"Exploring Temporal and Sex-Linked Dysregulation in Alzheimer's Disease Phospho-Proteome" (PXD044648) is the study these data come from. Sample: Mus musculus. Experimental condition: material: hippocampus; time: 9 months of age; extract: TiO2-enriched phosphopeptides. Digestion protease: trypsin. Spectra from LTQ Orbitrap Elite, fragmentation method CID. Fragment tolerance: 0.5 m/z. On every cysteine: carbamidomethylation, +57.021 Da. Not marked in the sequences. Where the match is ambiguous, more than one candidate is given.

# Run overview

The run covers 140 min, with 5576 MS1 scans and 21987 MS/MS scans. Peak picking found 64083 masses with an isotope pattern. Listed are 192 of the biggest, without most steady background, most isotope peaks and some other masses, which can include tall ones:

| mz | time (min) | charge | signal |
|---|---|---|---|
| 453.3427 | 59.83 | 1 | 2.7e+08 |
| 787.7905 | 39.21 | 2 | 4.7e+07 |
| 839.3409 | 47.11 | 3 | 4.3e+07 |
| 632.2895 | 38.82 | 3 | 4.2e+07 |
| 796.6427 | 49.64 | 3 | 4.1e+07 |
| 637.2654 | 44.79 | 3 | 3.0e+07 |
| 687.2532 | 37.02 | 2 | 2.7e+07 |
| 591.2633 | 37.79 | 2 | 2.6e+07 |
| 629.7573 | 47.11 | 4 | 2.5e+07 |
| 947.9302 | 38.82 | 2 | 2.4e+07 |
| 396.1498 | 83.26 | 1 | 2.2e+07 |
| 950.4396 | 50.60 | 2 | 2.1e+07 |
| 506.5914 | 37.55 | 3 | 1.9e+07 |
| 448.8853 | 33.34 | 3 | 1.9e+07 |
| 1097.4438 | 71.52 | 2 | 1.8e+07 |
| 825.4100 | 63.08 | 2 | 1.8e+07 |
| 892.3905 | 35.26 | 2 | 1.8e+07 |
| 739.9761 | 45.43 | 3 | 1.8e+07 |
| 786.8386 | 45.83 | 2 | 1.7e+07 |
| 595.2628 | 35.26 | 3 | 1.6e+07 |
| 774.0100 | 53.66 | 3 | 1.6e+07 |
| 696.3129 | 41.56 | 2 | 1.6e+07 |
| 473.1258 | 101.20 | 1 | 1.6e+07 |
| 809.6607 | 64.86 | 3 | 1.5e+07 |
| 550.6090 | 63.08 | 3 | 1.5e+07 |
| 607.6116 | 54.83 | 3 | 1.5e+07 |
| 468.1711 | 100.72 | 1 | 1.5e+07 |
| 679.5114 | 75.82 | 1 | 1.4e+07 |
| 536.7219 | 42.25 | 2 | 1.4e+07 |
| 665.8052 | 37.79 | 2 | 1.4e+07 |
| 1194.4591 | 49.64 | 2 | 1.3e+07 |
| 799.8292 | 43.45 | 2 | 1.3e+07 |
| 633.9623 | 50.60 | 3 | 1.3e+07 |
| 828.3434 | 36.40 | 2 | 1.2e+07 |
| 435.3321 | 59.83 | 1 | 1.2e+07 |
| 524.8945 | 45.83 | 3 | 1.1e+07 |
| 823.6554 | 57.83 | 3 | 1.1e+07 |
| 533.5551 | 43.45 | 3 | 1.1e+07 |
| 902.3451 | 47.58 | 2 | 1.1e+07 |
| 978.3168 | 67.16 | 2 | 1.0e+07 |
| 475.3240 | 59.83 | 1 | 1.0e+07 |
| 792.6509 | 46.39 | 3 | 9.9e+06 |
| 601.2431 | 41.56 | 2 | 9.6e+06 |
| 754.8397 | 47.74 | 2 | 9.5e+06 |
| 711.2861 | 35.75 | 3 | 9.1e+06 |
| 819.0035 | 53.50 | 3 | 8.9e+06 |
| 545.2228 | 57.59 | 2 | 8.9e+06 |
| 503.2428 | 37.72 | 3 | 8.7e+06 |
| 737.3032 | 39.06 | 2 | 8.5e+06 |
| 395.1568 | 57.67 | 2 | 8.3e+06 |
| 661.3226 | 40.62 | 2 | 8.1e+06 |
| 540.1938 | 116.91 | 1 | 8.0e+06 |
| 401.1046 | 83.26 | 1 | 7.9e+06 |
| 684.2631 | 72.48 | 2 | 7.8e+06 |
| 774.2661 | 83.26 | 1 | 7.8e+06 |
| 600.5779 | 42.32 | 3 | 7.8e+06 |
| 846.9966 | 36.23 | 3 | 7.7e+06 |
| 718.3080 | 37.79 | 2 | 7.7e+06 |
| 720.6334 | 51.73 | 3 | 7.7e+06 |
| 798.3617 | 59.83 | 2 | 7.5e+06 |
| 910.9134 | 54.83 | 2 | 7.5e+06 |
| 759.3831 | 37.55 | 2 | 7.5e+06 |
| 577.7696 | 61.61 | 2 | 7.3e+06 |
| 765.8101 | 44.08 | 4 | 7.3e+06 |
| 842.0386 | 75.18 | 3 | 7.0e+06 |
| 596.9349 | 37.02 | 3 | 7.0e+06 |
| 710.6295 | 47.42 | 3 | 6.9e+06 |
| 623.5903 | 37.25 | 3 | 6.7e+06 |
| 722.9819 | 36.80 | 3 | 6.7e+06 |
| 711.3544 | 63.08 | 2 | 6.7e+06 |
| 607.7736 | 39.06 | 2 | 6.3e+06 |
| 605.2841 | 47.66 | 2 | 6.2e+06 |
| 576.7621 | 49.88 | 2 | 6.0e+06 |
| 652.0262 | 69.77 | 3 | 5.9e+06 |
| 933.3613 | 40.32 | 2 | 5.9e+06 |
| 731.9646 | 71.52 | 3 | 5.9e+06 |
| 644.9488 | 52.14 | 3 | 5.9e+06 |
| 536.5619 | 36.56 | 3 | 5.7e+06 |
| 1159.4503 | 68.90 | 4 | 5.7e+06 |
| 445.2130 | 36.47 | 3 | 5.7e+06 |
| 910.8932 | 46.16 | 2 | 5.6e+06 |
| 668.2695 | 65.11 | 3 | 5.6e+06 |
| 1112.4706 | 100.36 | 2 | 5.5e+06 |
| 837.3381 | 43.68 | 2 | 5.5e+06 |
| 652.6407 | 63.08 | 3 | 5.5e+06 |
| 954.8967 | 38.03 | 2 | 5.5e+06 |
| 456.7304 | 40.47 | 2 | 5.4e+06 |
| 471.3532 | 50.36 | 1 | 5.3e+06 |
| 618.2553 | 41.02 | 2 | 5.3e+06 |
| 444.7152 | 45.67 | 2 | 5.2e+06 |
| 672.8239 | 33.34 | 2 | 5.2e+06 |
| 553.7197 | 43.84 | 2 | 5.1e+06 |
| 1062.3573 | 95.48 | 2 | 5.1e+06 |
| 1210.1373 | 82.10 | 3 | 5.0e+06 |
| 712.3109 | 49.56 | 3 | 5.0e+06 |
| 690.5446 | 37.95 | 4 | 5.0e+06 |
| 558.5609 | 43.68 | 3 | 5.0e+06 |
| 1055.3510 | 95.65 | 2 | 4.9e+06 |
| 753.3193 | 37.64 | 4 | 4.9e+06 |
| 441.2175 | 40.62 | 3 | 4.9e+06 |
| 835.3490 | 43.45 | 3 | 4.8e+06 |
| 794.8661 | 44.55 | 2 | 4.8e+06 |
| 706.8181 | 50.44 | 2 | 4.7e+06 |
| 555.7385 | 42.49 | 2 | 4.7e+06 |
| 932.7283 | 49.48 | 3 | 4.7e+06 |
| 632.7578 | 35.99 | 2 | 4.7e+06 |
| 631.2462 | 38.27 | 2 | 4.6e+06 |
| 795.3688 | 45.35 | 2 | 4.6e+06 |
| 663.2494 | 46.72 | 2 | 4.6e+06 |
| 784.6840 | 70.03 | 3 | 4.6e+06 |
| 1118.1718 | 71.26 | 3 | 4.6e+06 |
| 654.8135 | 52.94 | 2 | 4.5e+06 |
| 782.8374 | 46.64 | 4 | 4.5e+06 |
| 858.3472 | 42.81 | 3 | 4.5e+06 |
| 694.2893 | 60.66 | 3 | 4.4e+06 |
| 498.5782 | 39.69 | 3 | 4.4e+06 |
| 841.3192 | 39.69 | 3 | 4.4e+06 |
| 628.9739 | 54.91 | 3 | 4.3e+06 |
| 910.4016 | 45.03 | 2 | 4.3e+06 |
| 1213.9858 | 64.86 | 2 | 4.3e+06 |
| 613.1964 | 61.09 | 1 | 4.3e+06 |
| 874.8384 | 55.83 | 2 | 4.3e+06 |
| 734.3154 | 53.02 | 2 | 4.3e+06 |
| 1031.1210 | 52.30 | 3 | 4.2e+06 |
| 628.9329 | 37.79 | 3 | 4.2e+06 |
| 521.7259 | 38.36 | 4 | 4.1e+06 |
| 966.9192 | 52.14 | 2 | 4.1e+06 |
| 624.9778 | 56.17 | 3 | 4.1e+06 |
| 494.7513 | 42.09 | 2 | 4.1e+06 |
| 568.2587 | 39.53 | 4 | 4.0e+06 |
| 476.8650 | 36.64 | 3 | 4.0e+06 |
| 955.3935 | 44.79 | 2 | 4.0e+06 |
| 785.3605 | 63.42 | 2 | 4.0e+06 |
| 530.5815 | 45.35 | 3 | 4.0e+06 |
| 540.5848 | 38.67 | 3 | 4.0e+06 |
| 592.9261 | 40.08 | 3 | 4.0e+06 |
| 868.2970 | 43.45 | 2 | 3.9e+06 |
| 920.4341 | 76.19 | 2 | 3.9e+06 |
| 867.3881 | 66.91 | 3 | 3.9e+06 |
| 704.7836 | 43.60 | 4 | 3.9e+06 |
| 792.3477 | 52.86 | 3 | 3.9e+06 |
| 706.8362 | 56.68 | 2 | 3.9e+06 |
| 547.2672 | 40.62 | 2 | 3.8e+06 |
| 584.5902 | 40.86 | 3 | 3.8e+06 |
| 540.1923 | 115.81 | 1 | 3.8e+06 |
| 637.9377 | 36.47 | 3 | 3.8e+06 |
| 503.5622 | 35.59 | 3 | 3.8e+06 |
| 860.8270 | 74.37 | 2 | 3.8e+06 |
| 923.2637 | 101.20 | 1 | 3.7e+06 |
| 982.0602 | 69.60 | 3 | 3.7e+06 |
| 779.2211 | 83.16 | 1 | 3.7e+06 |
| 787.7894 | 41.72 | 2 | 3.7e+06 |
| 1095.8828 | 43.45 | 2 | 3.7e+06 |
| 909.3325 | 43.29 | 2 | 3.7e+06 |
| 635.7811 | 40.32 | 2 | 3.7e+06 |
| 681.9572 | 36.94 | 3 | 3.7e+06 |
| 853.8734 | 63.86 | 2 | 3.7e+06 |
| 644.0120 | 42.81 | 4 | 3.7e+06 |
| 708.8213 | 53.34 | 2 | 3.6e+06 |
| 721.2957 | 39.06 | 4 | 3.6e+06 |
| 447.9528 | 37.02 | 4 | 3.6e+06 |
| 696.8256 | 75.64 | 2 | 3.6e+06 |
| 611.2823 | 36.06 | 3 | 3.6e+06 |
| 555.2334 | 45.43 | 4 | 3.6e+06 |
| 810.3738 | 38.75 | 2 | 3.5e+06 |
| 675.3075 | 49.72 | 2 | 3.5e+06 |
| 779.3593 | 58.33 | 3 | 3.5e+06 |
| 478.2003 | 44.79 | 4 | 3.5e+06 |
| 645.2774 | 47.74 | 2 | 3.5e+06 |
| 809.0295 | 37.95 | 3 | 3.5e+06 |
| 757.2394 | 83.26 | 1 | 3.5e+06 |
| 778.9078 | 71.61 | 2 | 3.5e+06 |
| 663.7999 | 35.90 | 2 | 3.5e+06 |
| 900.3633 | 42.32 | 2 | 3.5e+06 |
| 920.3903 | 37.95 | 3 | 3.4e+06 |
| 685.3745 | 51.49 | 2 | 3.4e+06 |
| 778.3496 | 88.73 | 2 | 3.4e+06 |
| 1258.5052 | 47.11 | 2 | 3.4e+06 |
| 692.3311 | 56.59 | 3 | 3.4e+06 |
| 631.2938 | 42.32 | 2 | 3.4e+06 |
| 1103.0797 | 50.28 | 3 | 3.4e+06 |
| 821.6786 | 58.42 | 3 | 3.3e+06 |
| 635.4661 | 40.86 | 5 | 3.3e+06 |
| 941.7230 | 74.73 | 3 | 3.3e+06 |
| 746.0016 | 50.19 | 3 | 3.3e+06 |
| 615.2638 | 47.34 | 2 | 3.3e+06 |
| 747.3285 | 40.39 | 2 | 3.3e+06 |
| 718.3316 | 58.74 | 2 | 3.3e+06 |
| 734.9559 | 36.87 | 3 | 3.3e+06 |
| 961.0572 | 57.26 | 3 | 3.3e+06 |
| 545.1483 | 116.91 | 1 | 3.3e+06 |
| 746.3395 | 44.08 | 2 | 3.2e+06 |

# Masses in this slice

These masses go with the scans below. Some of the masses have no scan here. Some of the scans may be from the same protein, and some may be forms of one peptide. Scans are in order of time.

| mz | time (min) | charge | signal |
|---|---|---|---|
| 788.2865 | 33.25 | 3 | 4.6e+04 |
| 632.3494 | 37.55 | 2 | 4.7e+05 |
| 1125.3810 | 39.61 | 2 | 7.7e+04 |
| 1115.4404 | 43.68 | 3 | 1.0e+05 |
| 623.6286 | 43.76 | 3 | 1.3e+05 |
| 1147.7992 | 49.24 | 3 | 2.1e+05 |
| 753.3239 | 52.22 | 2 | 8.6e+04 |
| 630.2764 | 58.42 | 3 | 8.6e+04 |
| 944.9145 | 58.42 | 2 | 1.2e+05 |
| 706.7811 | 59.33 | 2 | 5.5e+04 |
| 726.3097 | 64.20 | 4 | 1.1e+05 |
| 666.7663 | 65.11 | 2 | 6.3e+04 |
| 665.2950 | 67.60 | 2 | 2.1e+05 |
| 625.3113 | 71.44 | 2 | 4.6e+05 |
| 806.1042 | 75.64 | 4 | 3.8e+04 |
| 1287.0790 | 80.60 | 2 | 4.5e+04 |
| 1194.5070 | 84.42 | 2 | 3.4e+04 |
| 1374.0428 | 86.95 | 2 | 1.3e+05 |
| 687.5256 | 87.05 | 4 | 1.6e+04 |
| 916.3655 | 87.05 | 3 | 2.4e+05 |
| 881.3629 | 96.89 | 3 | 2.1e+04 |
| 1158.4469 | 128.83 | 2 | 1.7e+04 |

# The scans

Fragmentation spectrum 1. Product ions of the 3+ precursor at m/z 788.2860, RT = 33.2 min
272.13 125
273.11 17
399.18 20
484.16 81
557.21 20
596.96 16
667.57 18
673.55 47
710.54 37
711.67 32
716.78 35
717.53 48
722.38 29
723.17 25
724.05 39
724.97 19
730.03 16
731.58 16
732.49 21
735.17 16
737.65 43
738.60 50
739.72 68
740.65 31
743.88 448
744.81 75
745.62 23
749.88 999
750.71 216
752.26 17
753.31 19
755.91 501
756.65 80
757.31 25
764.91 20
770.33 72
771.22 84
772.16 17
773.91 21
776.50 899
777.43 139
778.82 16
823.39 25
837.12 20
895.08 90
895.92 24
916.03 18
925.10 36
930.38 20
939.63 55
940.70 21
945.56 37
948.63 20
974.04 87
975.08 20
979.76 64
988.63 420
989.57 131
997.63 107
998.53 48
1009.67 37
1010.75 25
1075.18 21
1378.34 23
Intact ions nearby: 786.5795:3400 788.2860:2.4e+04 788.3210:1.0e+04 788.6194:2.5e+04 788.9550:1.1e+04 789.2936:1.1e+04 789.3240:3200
Match: ESEAGTGSS[Phospho]EHEDGEREGS[Phospho]PR
Probability: 55%
Alternatives: ESEAGT[Phospho]GSSEHEDGEREGS[Phospho]PR, 20%; ESEAGTGS[Phospho]SEHEDGEREGS[Phospho]PR, 10%; another sequence or form, 15%
Same sequence; the site is what is uncertain.
Protein: DmX-like protein 2 (Dmxl2, Q8BPN8)
Peak labels under the best match: 272.13 = y2 | 484.16 = y8(2+) | 755.91 = precursor-98(3+) | 773.91 = y13-98(2+) | 895.08 = y15(2+) | 925.10 = y17-98(2+) | 945.56 = y16(2+) | 974.04 = y17(2+) | 997.63 = b19-98(2+) | 1009.67 = y18(2+)

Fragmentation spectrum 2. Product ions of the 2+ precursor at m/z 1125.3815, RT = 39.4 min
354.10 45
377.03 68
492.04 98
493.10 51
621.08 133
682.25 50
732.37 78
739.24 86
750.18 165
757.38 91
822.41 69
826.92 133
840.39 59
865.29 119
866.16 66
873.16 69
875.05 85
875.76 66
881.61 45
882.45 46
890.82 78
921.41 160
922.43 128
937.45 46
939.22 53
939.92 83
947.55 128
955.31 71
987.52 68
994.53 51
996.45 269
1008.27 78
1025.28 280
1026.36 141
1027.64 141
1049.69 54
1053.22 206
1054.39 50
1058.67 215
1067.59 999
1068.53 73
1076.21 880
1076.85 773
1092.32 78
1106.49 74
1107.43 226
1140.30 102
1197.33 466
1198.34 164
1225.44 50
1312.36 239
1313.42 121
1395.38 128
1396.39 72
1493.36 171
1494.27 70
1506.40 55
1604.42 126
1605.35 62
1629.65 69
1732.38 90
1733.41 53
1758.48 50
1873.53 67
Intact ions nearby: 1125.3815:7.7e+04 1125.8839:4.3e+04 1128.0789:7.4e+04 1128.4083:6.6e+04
Match: EELEQQT[Phospho]DGDCDEEDDDK
Probability: 99%
Protein: Translocation protein SEC62 (Sec62, Q8BU14)
Peak labels: 354.10 = b3-18 | 377.03 = y3 | 492.04 = y4 | 621.08 = y5 | 739.24 = b6-18 | 750.18 = y6 | 757.38 = b6 | 840.39 = b7-98 | 865.29 = y7 | 866.16 = y7 iso1 | 875.76 = y14(2+) | 890.82 = y15-98(2+) | 921.41 = b7-17 | 939.92 = y15(2+) | 947.55 = y16-98(2+) | 955.31 = b8-98 | 996.45 = y16(2+) | 1008.27 = y8-17 | 1025.28 = y8 | 1026.36 = y8 iso1 | 1053.22 = b8 | 1054.39 = b8 iso1 | 1076.21 = precursor-98(2+) | 1092.32 = b9-18 | 1140.30 = y9 | 1197.33 = y10 | 1198.34 = y10 iso1 | 1225.44 = b10 | 1312.36 = y11 | 1313.42 = y11 iso1 | 1395.38 = y12-98 | 1396.39 = y12-98 iso1 | 1493.36 = y12 | 1494.27 = y12 iso1 | 1604.42 = y13-17 | 1605.35 = y13-17 iso1 | 1629.65 = b13 | 1732.38 = y14-17 | 1733.41 = y14-17 iso1 | 1758.48 = b14 | 1873.53 = b15

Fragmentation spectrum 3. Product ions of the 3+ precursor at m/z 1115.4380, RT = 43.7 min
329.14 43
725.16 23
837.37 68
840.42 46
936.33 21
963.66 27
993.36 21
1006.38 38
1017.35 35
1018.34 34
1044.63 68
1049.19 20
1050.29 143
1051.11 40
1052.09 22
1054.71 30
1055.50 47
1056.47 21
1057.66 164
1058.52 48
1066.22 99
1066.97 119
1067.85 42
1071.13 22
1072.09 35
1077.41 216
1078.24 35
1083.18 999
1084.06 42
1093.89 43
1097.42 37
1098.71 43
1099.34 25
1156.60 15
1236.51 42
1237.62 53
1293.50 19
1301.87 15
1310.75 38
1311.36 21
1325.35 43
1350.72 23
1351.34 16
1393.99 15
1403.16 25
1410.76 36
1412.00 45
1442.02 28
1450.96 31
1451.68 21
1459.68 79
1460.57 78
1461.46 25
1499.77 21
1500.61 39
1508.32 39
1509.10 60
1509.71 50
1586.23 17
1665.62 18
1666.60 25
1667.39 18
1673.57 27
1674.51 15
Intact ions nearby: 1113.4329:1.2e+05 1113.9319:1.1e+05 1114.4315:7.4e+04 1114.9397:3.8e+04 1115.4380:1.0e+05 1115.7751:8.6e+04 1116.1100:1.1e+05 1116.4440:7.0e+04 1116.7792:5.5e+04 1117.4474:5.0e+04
Match: LSLQHTQQNADGQEDGES[Phospho]ERNS[Phospho]DGSGDPGR
Probability: 45%
Alternatives: LSLQHTQQNADGQEDGES[Phospho]ERNSDGS[Phospho]GDPGR, 20%; LSLQHTQQNADGQEDGESERNS[Phospho]DGS[Phospho]GDPGR, 20%; another sequence or form, 15%
Same sequence; the site is what is uncertain.
Protein: Carboxyl-terminal PDZ ligand of neuronal nitric oxide synthase protein (Nos1ap, Q9D3A8)
Peak labels under the best match: 329.14 = y3 | 936.33 = b8 | 1050.29 = b9 | 1051.11 = b9 iso1 | 1054.71 = y19(2+) | 1057.66 = b29(3+) | 1066.22 = b19-17(2+) | 1083.18 = precursor-98(3+) | 1236.51 = b11 | 1293.50 = b12 | 1350.72 = b23(2+) | 1403.16 = y26-98(2+) | 1450.96 = b26(2+) | 1459.68 = b27-98(2+) | 1665.62 = b15

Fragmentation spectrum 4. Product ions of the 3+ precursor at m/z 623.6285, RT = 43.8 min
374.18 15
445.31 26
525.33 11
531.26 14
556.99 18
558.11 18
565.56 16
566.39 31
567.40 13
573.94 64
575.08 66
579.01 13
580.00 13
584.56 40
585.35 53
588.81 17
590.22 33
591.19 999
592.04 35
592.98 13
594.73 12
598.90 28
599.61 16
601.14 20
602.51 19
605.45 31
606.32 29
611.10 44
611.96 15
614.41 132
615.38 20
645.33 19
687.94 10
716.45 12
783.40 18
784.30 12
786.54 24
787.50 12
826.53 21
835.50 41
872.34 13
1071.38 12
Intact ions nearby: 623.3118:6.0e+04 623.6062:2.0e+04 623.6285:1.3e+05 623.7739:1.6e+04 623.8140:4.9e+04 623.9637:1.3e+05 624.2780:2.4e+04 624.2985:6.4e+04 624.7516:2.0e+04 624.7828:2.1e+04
Match: unassigned

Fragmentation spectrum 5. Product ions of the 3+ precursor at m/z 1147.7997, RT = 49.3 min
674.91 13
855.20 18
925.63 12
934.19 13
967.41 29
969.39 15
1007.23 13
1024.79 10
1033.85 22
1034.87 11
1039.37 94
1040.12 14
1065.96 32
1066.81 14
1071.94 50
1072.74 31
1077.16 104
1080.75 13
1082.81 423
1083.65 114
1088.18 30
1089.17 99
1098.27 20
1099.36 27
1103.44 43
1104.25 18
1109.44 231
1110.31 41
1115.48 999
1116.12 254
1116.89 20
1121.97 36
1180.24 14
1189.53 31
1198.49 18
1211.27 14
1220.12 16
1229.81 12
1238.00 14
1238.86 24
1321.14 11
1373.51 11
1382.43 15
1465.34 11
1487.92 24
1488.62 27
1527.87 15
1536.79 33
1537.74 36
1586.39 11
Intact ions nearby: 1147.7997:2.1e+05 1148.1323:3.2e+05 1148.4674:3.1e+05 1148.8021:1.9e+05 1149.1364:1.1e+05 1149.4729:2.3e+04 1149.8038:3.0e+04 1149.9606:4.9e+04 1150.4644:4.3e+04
Match: LDHELS[Phospho]LDRESEAGTGSSEHEDGEREGS[Phospho]PR
Probability: 60%
Alternatives: LDHELSLDRES[Phospho]EAGTGSSEHEDGEREGS[Phospho]PR, 20%; another sequence or form, 20%
Same sequence; the site is what is uncertain.
Protein: DmX-like protein 2 (Dmxl2, Q8BPN8), if the peptide is right
Peak labels under the best match: 967.41 = y8 | 1033.85 = y19(2+) | 1039.37 = y28-98(3+) or b19-17(2+) | 1071.94 = y28(3+) | 1077.16 = y20(2+) | 1082.81 = y9 | 1083.65 = y9 iso1 | 1115.48 = precursor-98(3+) | 1116.12 = b20(2+) | 1536.79 = b28-98(2+)

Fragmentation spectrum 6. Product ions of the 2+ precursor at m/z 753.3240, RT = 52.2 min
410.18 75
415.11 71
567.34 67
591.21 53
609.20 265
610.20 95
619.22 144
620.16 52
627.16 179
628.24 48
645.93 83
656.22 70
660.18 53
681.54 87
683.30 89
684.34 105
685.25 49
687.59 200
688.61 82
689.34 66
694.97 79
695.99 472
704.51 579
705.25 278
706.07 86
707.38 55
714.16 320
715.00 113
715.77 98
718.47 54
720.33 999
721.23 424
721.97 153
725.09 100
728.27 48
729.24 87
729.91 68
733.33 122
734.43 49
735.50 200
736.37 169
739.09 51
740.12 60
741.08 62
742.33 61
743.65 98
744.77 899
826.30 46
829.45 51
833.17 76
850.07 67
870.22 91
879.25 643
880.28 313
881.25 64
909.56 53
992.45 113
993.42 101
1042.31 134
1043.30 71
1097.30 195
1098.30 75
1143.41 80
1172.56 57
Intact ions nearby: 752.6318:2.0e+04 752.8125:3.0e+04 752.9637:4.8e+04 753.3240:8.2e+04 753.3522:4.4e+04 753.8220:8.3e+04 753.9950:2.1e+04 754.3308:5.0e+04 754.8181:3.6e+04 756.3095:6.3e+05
Match: GSAFTYPSQQS[Phospho]PR
Probability: 95%
Alternatives: GSAFTYPS[Phospho]QQSPR, 5%
Same sequence; the site is what is uncertain.
Protein: Potassium voltage-gated channel subfamily KQT member 3 (Kcnq3, Q8K3F6)
Peak labels under the best match: 609.20 = b6-18 | 610.20 = b6-18 iso1 | 627.16 = b6 | 628.24 = b6 iso1 | 645.93 = y10(2+) | 681.54 = y11(2+) | 684.34 = y6-98 | 685.25 = y6-98 iso1 | 704.51 = precursor-98(2+) | 879.25 = y7 | 880.28 = y7 iso1 | 1042.31 = y8 | 1043.30 = y8 iso1 | 1143.41 = y9

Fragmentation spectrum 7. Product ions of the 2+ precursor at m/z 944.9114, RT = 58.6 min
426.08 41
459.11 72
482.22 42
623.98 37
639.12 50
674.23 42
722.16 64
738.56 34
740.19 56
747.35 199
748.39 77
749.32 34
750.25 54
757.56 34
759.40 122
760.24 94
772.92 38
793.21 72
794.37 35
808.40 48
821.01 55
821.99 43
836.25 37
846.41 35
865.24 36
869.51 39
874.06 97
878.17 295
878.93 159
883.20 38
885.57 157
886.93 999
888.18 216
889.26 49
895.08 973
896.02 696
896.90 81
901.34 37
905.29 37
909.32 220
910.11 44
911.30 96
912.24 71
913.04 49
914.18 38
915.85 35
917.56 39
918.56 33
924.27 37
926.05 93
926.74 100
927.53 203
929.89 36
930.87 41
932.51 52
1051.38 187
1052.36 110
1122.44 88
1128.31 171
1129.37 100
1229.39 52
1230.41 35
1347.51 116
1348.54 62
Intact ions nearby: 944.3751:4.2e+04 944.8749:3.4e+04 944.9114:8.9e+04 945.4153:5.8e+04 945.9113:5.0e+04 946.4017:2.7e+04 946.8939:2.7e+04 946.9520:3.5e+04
Match: CLTS[Phospho]PQAYENQEQLK
Probability: 85%
Alternatives: CLT[Phospho]SPQAYENQEQLK, 10%
Same sequence; the site is what is uncertain.
Protein: Sodium/hydrogen exchanger 6 (Slc9a6, A1L3P4)
Peak labels under the best match: 639.12 = b5 | 674.23 = y11(2+) | 740.19 = b7-98 | 750.25 = b6-17 | 759.40 = y6 | 808.40 = y13(2+) | 1051.38 = y8 | 1052.36 = y8 iso1 | 1122.44 = y9 | 1347.51 = y11 | 1348.54 = y11 iso1

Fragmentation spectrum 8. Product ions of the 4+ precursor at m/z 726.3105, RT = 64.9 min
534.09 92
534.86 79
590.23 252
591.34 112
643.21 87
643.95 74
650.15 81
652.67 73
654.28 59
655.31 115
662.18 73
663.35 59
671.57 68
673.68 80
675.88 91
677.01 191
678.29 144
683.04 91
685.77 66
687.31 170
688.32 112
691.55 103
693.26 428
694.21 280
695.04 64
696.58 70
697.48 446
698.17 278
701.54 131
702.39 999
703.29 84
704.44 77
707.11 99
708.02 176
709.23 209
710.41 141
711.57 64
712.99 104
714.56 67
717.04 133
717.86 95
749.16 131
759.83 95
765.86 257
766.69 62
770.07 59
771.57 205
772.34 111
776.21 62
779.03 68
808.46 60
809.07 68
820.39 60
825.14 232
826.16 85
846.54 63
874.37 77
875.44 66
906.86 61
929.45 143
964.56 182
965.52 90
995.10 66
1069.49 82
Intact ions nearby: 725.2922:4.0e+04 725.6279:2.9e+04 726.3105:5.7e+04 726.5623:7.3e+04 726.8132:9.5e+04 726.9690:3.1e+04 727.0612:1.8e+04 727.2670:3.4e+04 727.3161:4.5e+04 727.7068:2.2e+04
Match: ALYLEPSDGVS[Phospho]PTQETGEAQSQDDER
Probability: 65%
Alternatives: ALYLEPS[Phospho]DGVSPTQETGEAQSQDDER, 20%; another sequence or form, 15%
Same sequence; the site is what is uncertain.
Protein: Myotubularin-related protein 5 (Sbf1, Q6ZPE2)
Peak labels under the best match: 534.09 = y4 | 590.23 = b5 | 591.34 = b5 iso1 | 662.18 = y5 | 687.31 = b6 | 749.16 = y6 | 964.56 = b19-98(2+)

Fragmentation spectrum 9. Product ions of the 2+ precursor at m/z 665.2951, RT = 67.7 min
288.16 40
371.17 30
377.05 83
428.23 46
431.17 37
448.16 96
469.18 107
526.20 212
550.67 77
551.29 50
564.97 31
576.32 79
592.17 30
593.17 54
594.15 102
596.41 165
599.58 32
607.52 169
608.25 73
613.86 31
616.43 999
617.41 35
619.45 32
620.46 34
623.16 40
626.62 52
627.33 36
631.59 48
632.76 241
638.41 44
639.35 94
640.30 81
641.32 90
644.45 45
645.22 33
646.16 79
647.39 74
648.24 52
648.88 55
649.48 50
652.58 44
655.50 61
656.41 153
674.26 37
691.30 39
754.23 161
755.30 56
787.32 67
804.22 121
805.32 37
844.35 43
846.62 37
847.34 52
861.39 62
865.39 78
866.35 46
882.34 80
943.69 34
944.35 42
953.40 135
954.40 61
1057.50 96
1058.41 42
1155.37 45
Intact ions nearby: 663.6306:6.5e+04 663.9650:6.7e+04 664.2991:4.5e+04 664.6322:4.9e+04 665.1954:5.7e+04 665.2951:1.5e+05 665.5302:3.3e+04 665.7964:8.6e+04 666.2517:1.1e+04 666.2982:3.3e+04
Match: DNFAQDLGT[Phospho]LR
Probability: 99%
Protein: Glial fibrillary acidic protein (Gfap, P03995)
Peak labels: 288.16 = y2 | 371.17 = y3-98 | 377.05 = b3 | 428.23 = y4-98 | 431.17 = b4-17 | 448.16 = b4 | 469.18 = y3 | 526.20 = y4 | 576.32 = b5 | 616.43 = precursor-98(2+) | 639.35 = y5 | 674.26 = b6-17 | 691.30 = b6 | 754.23 = y6 | 755.30 = y6 iso1 | 787.32 = b7-17 | 804.22 = b7 | 805.32 = b7 iso1 | 844.35 = b8-17 | 861.39 = b8 | 865.39 = y7-17 | 866.35 = y7-17 iso1 | 882.34 = y7 | 944.35 = b9-98 | 953.40 = y8 | 954.40 = y8 iso1 | 1057.50 = b10-98 | 1058.41 = b10-98 iso1 | 1155.37 = b10

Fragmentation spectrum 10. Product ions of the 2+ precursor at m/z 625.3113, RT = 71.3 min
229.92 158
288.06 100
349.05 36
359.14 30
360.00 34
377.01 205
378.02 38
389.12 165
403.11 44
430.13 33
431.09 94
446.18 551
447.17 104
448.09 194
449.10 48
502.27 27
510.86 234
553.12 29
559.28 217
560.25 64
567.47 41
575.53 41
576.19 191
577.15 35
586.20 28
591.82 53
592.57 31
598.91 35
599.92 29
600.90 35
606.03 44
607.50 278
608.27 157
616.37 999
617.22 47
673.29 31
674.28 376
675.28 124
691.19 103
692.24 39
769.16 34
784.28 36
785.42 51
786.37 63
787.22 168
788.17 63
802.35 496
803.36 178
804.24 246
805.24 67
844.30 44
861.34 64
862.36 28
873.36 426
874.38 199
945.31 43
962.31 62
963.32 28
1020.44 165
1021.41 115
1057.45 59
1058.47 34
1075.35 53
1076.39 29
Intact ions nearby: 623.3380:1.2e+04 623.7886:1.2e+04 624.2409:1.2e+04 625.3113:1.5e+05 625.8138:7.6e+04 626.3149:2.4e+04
Compared with scan 9, the neutral mass is about 79.97 Da lighter. The peaks in common include scan 9's b3, b4, b5, b6, b7, b8 and y2. Moved by the same mass: scan 9's b10 to 1075.35, y3 to 389.12, y4 to 446.18, y5 to 559.28, y6 to 674.28.
Match: DNFAQDLGTLR
Probability: 99%
Protein: Glial fibrillary acidic protein (Gfap, P03995)
Peak labels: 229.92 = b2 | 288.06 = y2 | 349.05 = a3 | 359.14 = b3-18 | 360.00 = b3-17 | 377.01 = b3 | 378.02 = b3 iso1 | 389.12 = y3 | 430.13 = b4-18 | 431.09 = b4-17 | 446.18 = y4 | 447.17 = y4 iso1 | 448.09 = b4 | 449.10 = b4 iso1 | 510.86 = y9(2+) | 559.28 = y5 | 560.25 = y5 iso1 | 576.19 = b5 | 577.15 = b5 iso1 | 616.37 = precursor-18(2+) | 674.28 = y6 | 675.28 = y6 iso1 | 691.19 = b6 | 692.24 = b6 iso1 | 784.28 = y7-18 | 787.22 = b7-17 | 788.17 = b7-17 iso1 | 802.35 = y7 | 803.36 = y7 iso1 | 804.24 = b7 | 805.24 = b7 iso1 | 844.30 = b8-17 | 861.34 = b8 | 862.36 = b8 iso1 | 873.36 = y8 | 874.38 = y8 iso1 | 945.31 = b9-17 | 962.31 = b9 | 963.32 = b9 iso1 | 1020.44 = y9 | 1021.41 = y9 iso1 | 1057.45 = b10-18 | 1075.35 = b10 | 1076.39 = b10 iso1

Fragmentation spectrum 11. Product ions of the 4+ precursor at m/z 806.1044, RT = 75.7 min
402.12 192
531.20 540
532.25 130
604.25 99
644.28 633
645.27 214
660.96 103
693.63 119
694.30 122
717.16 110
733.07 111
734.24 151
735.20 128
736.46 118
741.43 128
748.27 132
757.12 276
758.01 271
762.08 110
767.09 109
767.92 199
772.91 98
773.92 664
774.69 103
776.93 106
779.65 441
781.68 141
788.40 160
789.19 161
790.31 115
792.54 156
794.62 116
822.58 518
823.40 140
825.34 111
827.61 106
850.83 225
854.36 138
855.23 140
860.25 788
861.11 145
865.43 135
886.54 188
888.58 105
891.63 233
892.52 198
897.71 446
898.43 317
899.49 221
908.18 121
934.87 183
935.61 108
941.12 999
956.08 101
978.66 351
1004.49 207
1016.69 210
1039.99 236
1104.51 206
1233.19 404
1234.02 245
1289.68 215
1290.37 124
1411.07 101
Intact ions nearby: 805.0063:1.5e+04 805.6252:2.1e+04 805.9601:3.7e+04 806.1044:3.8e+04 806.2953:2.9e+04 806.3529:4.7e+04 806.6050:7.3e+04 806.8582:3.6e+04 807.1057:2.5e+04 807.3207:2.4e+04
Match: SVVNS[Phospho]PHHSTQS[Phospho]DTCPLAQEEILEINR
Probability: 25%
Alternatives: SVVNS[Phospho]PHHS[Phospho]TQSDTCPLAQEEILEINR, 15%; S[Phospho]VVNS[Phospho]PHHSTQSDTCPLAQEEILEINR, 15%; SVVNS[Phospho]PHHST[Phospho]QSDTCPLAQEEILEINR, 10%; another sequence or form, 35%
Same sequence; the site is what is uncertain.
Protein: Voltage-gated potassium channel KCNC1 (Kcnc1, P15388), if the peptide is right
Peak labels under the best match: 402.12 = y3 | 531.20 = y4 | 532.25 = y4 iso1 | 644.28 = y5 | 645.27 = y5 iso1 | 736.46 = b19(3+) | 779.65 = b20(3+) | 781.68 = precursor-98(4+) | 822.58 = b21(3+) | 860.25 = b22(3+) | 886.54 = y7 | 897.71 = b23(3+) | 978.66 = b25(3+) | 1004.49 = b17(2+) | 1233.19 = b21(2+) | 1289.68 = b22(2+)

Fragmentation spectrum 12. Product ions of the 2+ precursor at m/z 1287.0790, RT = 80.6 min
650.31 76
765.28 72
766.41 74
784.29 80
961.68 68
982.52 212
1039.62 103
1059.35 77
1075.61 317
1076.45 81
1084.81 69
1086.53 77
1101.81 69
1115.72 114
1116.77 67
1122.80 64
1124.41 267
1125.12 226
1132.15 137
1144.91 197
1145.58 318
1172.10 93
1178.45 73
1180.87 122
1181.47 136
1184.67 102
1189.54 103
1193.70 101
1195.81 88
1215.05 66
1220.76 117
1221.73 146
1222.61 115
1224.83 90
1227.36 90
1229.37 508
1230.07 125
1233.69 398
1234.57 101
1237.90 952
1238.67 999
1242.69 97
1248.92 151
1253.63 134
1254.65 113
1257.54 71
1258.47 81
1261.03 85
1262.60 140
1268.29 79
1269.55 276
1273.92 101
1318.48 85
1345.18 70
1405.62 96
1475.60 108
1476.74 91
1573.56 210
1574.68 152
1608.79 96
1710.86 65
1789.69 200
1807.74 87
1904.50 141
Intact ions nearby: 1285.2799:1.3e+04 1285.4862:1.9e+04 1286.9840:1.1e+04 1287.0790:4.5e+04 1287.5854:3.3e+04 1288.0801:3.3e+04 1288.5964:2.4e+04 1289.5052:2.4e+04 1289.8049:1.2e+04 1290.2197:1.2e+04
Match: LVLPMDDSEPALNSLDDTRHS[Phospho]PA
Probability: 85%
Alternatives: LVLPMDDSEPALNSLDDT[Phospho]RHSPA, 15%
Same sequence; the site is what is uncertain.
Protein: Sodium/hydrogen exchanger 6 (Slc9a6, A1L3P4)
Peak labels under the best match: 650.31 = y6-98 | 765.28 = y7-98 | 766.41 = b7-18 | 784.29 = b7 | 961.68 = y18-98(2+) | 982.52 = b9-18 | 1075.61 = y20-98(2+) or y19(2+) | 1124.41 = y20(2+) | 1132.15 = y21-98(2+) | 1144.91 = b21-98(2+) | 1178.45 = y10 | 1180.87 = y21(2+) | 1193.70 = b22-98(2+) | 1233.69 = b22-18(2+) | 1237.90 = precursor-98(2+) | 1242.69 = b22(2+) | 1405.62 = y12 | 1475.60 = y14-98 | 1573.56 = y14 | 1574.68 = y14 iso1 | 1710.86 = b16 | 1789.69 = y16 | 1807.74 = b17-18 | 1904.50 = y17

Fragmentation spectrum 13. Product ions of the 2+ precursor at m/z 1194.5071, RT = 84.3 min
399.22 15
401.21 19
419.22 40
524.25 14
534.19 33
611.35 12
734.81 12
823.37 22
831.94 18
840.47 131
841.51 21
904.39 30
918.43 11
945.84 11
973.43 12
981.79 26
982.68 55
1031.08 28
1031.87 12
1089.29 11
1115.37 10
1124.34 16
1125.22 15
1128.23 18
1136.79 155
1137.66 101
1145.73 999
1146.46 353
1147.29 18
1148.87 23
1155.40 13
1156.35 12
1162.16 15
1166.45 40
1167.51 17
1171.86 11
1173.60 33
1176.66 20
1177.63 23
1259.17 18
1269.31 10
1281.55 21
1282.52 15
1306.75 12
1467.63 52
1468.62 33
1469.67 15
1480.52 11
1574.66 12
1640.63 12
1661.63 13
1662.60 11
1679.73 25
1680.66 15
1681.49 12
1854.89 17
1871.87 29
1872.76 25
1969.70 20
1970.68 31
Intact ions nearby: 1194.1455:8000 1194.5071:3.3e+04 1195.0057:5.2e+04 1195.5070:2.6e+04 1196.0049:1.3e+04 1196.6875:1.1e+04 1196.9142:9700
Match: [Acetyl]-AVDTLS[Phospho]PDWDFDRVDDGSQK
Probability: 80%
Alternatives: [Acetyl]-AVDT[Phospho]LSPDWDFDRVDDGSQK, 20%
Same sequence; the site is what is uncertain.
Protein: WASH complex subunit 4 (Washc4, Q3UMB9)
Peak labels under the best match: 419.22 = y4 | 534.19 = y5 | 611.35 = b6-98 | 823.37 = b8-98 | 840.47 = y14(2+) | 904.39 = y8 | 981.79 = y17-98(2+) | 1031.08 = y17(2+) | 1145.73 = precursor-98(2+) | 1166.45 = y10 | 1167.51 = y10 iso1 | 1281.55 = y11 | 1282.52 = y11 iso1 | 1467.63 = y12 | 1468.62 = y12 iso1 | 1640.63 = b13 | 1679.73 = y14 | 1680.66 = y14 iso1 | 1871.87 = b16-98 | 1872.76 = b16-98 iso1

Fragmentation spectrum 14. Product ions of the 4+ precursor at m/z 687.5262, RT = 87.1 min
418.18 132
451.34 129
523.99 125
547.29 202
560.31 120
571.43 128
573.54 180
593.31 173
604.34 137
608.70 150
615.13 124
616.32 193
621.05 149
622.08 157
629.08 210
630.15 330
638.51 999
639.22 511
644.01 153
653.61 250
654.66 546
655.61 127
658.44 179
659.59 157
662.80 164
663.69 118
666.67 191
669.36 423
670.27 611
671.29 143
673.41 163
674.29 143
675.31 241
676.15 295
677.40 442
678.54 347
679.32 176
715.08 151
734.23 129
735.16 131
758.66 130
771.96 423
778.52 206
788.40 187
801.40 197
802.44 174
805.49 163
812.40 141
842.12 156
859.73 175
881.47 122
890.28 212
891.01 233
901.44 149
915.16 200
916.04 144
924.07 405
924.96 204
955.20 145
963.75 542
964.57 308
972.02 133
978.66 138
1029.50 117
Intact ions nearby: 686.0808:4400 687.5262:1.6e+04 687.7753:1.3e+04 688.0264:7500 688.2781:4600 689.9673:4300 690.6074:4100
Match: GGNVFEALIQDDS[Phospho]EEEEEEEENR
Probability: 90%
Protein: ATP-binding cassette sub-family F member 1 (Abcf1, Q6P542)
Peak labels: 418.18 = y3 | 547.29 = y4 | 604.34 = b6 | 630.15 = b12(2+) | 675.31 = b7 | 676.15 = y5 | 778.52 = b14(2+) | 788.40 = b8 | 805.49 = y6 | 859.73 = y13(2+) | 901.44 = b9 | 924.07 = y14(2+) | 1029.50 = b10

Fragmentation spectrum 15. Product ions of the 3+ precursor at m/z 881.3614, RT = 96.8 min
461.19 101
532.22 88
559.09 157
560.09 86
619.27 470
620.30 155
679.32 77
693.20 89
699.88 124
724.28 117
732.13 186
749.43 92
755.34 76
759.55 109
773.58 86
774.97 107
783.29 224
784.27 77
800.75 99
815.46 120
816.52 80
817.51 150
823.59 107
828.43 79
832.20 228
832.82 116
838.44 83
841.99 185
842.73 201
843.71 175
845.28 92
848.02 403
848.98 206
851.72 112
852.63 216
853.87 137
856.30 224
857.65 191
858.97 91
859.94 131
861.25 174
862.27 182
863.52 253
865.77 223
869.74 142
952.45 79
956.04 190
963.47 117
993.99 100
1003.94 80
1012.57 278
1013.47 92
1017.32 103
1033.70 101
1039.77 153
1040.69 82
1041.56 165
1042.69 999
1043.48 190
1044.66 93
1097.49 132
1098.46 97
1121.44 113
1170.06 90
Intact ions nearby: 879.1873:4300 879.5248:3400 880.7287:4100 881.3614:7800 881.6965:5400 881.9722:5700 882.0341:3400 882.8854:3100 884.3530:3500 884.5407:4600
Match: S[Phospho]YNNPPCEENLFSDYISEVER
Probability: 90%
Protein: Glutamate receptor ionotropic, NMDA 2B (Grin2b, Q01097)
Peak labels: 461.19 = b4-98 | 532.22 = y4 | 559.09 = b4 | 619.27 = y5 | 620.30 = y5 iso1 | 679.32 = y11(2+) | 699.88 = b11(2+) | 724.28 = b12-98(2+) | 773.58 = b12(2+) | 800.75 = y13(2+) | 956.04 = b15(2+) | 963.47 = b16-98(2+) | 993.99 = y16(2+) | 1012.57 = b16(2+) | 1042.69 = y17(2+) | 1097.49 = y9 | 1098.46 = y9 iso1 | 1170.06 = b19(2+)

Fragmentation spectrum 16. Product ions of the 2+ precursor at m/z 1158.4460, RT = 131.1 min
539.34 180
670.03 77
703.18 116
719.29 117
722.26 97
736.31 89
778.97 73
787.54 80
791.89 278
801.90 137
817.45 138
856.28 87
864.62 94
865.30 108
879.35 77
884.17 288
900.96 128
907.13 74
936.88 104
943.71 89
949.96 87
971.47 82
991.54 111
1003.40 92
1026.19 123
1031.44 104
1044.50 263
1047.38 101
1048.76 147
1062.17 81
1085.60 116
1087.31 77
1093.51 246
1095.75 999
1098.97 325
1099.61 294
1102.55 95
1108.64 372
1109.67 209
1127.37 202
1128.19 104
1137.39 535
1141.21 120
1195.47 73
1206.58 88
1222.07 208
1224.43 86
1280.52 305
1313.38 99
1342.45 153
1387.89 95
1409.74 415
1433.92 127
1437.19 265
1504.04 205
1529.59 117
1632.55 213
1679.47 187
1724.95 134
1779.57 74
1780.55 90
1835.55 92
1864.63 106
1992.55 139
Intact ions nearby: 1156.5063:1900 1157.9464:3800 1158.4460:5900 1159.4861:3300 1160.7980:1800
Match: not identified

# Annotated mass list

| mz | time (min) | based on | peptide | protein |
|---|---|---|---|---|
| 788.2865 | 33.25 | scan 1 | ESEAGTGSS[Phospho]EHEDGEREGS[Phospho]PR (site uncertain) | Dmxl2 |
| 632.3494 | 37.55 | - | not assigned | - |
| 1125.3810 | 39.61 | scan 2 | EELEQQT[Phospho]DGDCDEEDDDK | Sec62 |
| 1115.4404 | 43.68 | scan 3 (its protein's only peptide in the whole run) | LSLQHTQQNADGQEDGES[Phospho]ERNS[Phospho]DGSGDPGR (site uncertain) | Nos1ap (rests on one peptide) |
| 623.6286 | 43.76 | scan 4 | not assigned | - |
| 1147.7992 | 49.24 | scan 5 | LDHELS[Phospho]LDRESEAGTGSSEHEDGEREGS[Phospho]PR (uncertain) | Dmxl2, if the peptide is right |
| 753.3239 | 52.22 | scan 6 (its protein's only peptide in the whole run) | GSAFTYPSQQS[Phospho]PR (site uncertain) | Kcnq3 (rests on one peptide) |
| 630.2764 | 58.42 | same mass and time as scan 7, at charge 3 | CLTS[Phospho]PQAYENQEQLK (site uncertain) | Slc9a6 |
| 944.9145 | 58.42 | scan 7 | CLTS[Phospho]PQAYENQEQLK (site uncertain) | Slc9a6 |
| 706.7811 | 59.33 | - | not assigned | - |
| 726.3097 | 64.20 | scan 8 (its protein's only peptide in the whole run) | ALYLEPSDGVS[Phospho]PTQETGEAQSQDDER (site uncertain) | Sbf1 (rests on one peptide) |
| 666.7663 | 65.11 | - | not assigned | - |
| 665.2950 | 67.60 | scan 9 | DNFAQDLGT[Phospho]LR | Gfap |
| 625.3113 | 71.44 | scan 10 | DNFAQDLGTLR | Gfap |
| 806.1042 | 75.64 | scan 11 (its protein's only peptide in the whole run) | SVVNS[Phospho]PHHSTQS[Phospho]DTCPLAQEEILEINR (only a guess) | Kcnc1, if the peptide is right (rests on one peptide) |
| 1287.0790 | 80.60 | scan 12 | LVLPMDDSEPALNSLDDTRHS[Phospho]PA (site uncertain) | Slc9a6 |
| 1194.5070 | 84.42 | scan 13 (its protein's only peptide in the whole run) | [Acetyl]-AVDTLS[Phospho]PDWDFDRVDDGSQK (site uncertain) | Washc4 (rests on one peptide) |
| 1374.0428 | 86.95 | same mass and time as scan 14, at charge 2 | GGNVFEALIQDDS[Phospho]EEEEEEEENR | Abcf1 |
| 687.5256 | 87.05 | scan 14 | GGNVFEALIQDDS[Phospho]EEEEEEEENR | Abcf1 |
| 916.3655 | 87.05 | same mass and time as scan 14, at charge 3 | GGNVFEALIQDDS[Phospho]EEEEEEEENR | Abcf1 |
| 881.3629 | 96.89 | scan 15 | S[Phospho]YNNPPCEENLFSDYISEVER | Grin2b |
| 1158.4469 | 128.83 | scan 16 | not assigned | - |

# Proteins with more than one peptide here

- Scans 7 and 12: 2 peptides of Sodium/hydrogen exchanger 6 (Slc9a6, A1L3P4). These scans cover residues 604-618 and 680-702 of its 702 residues.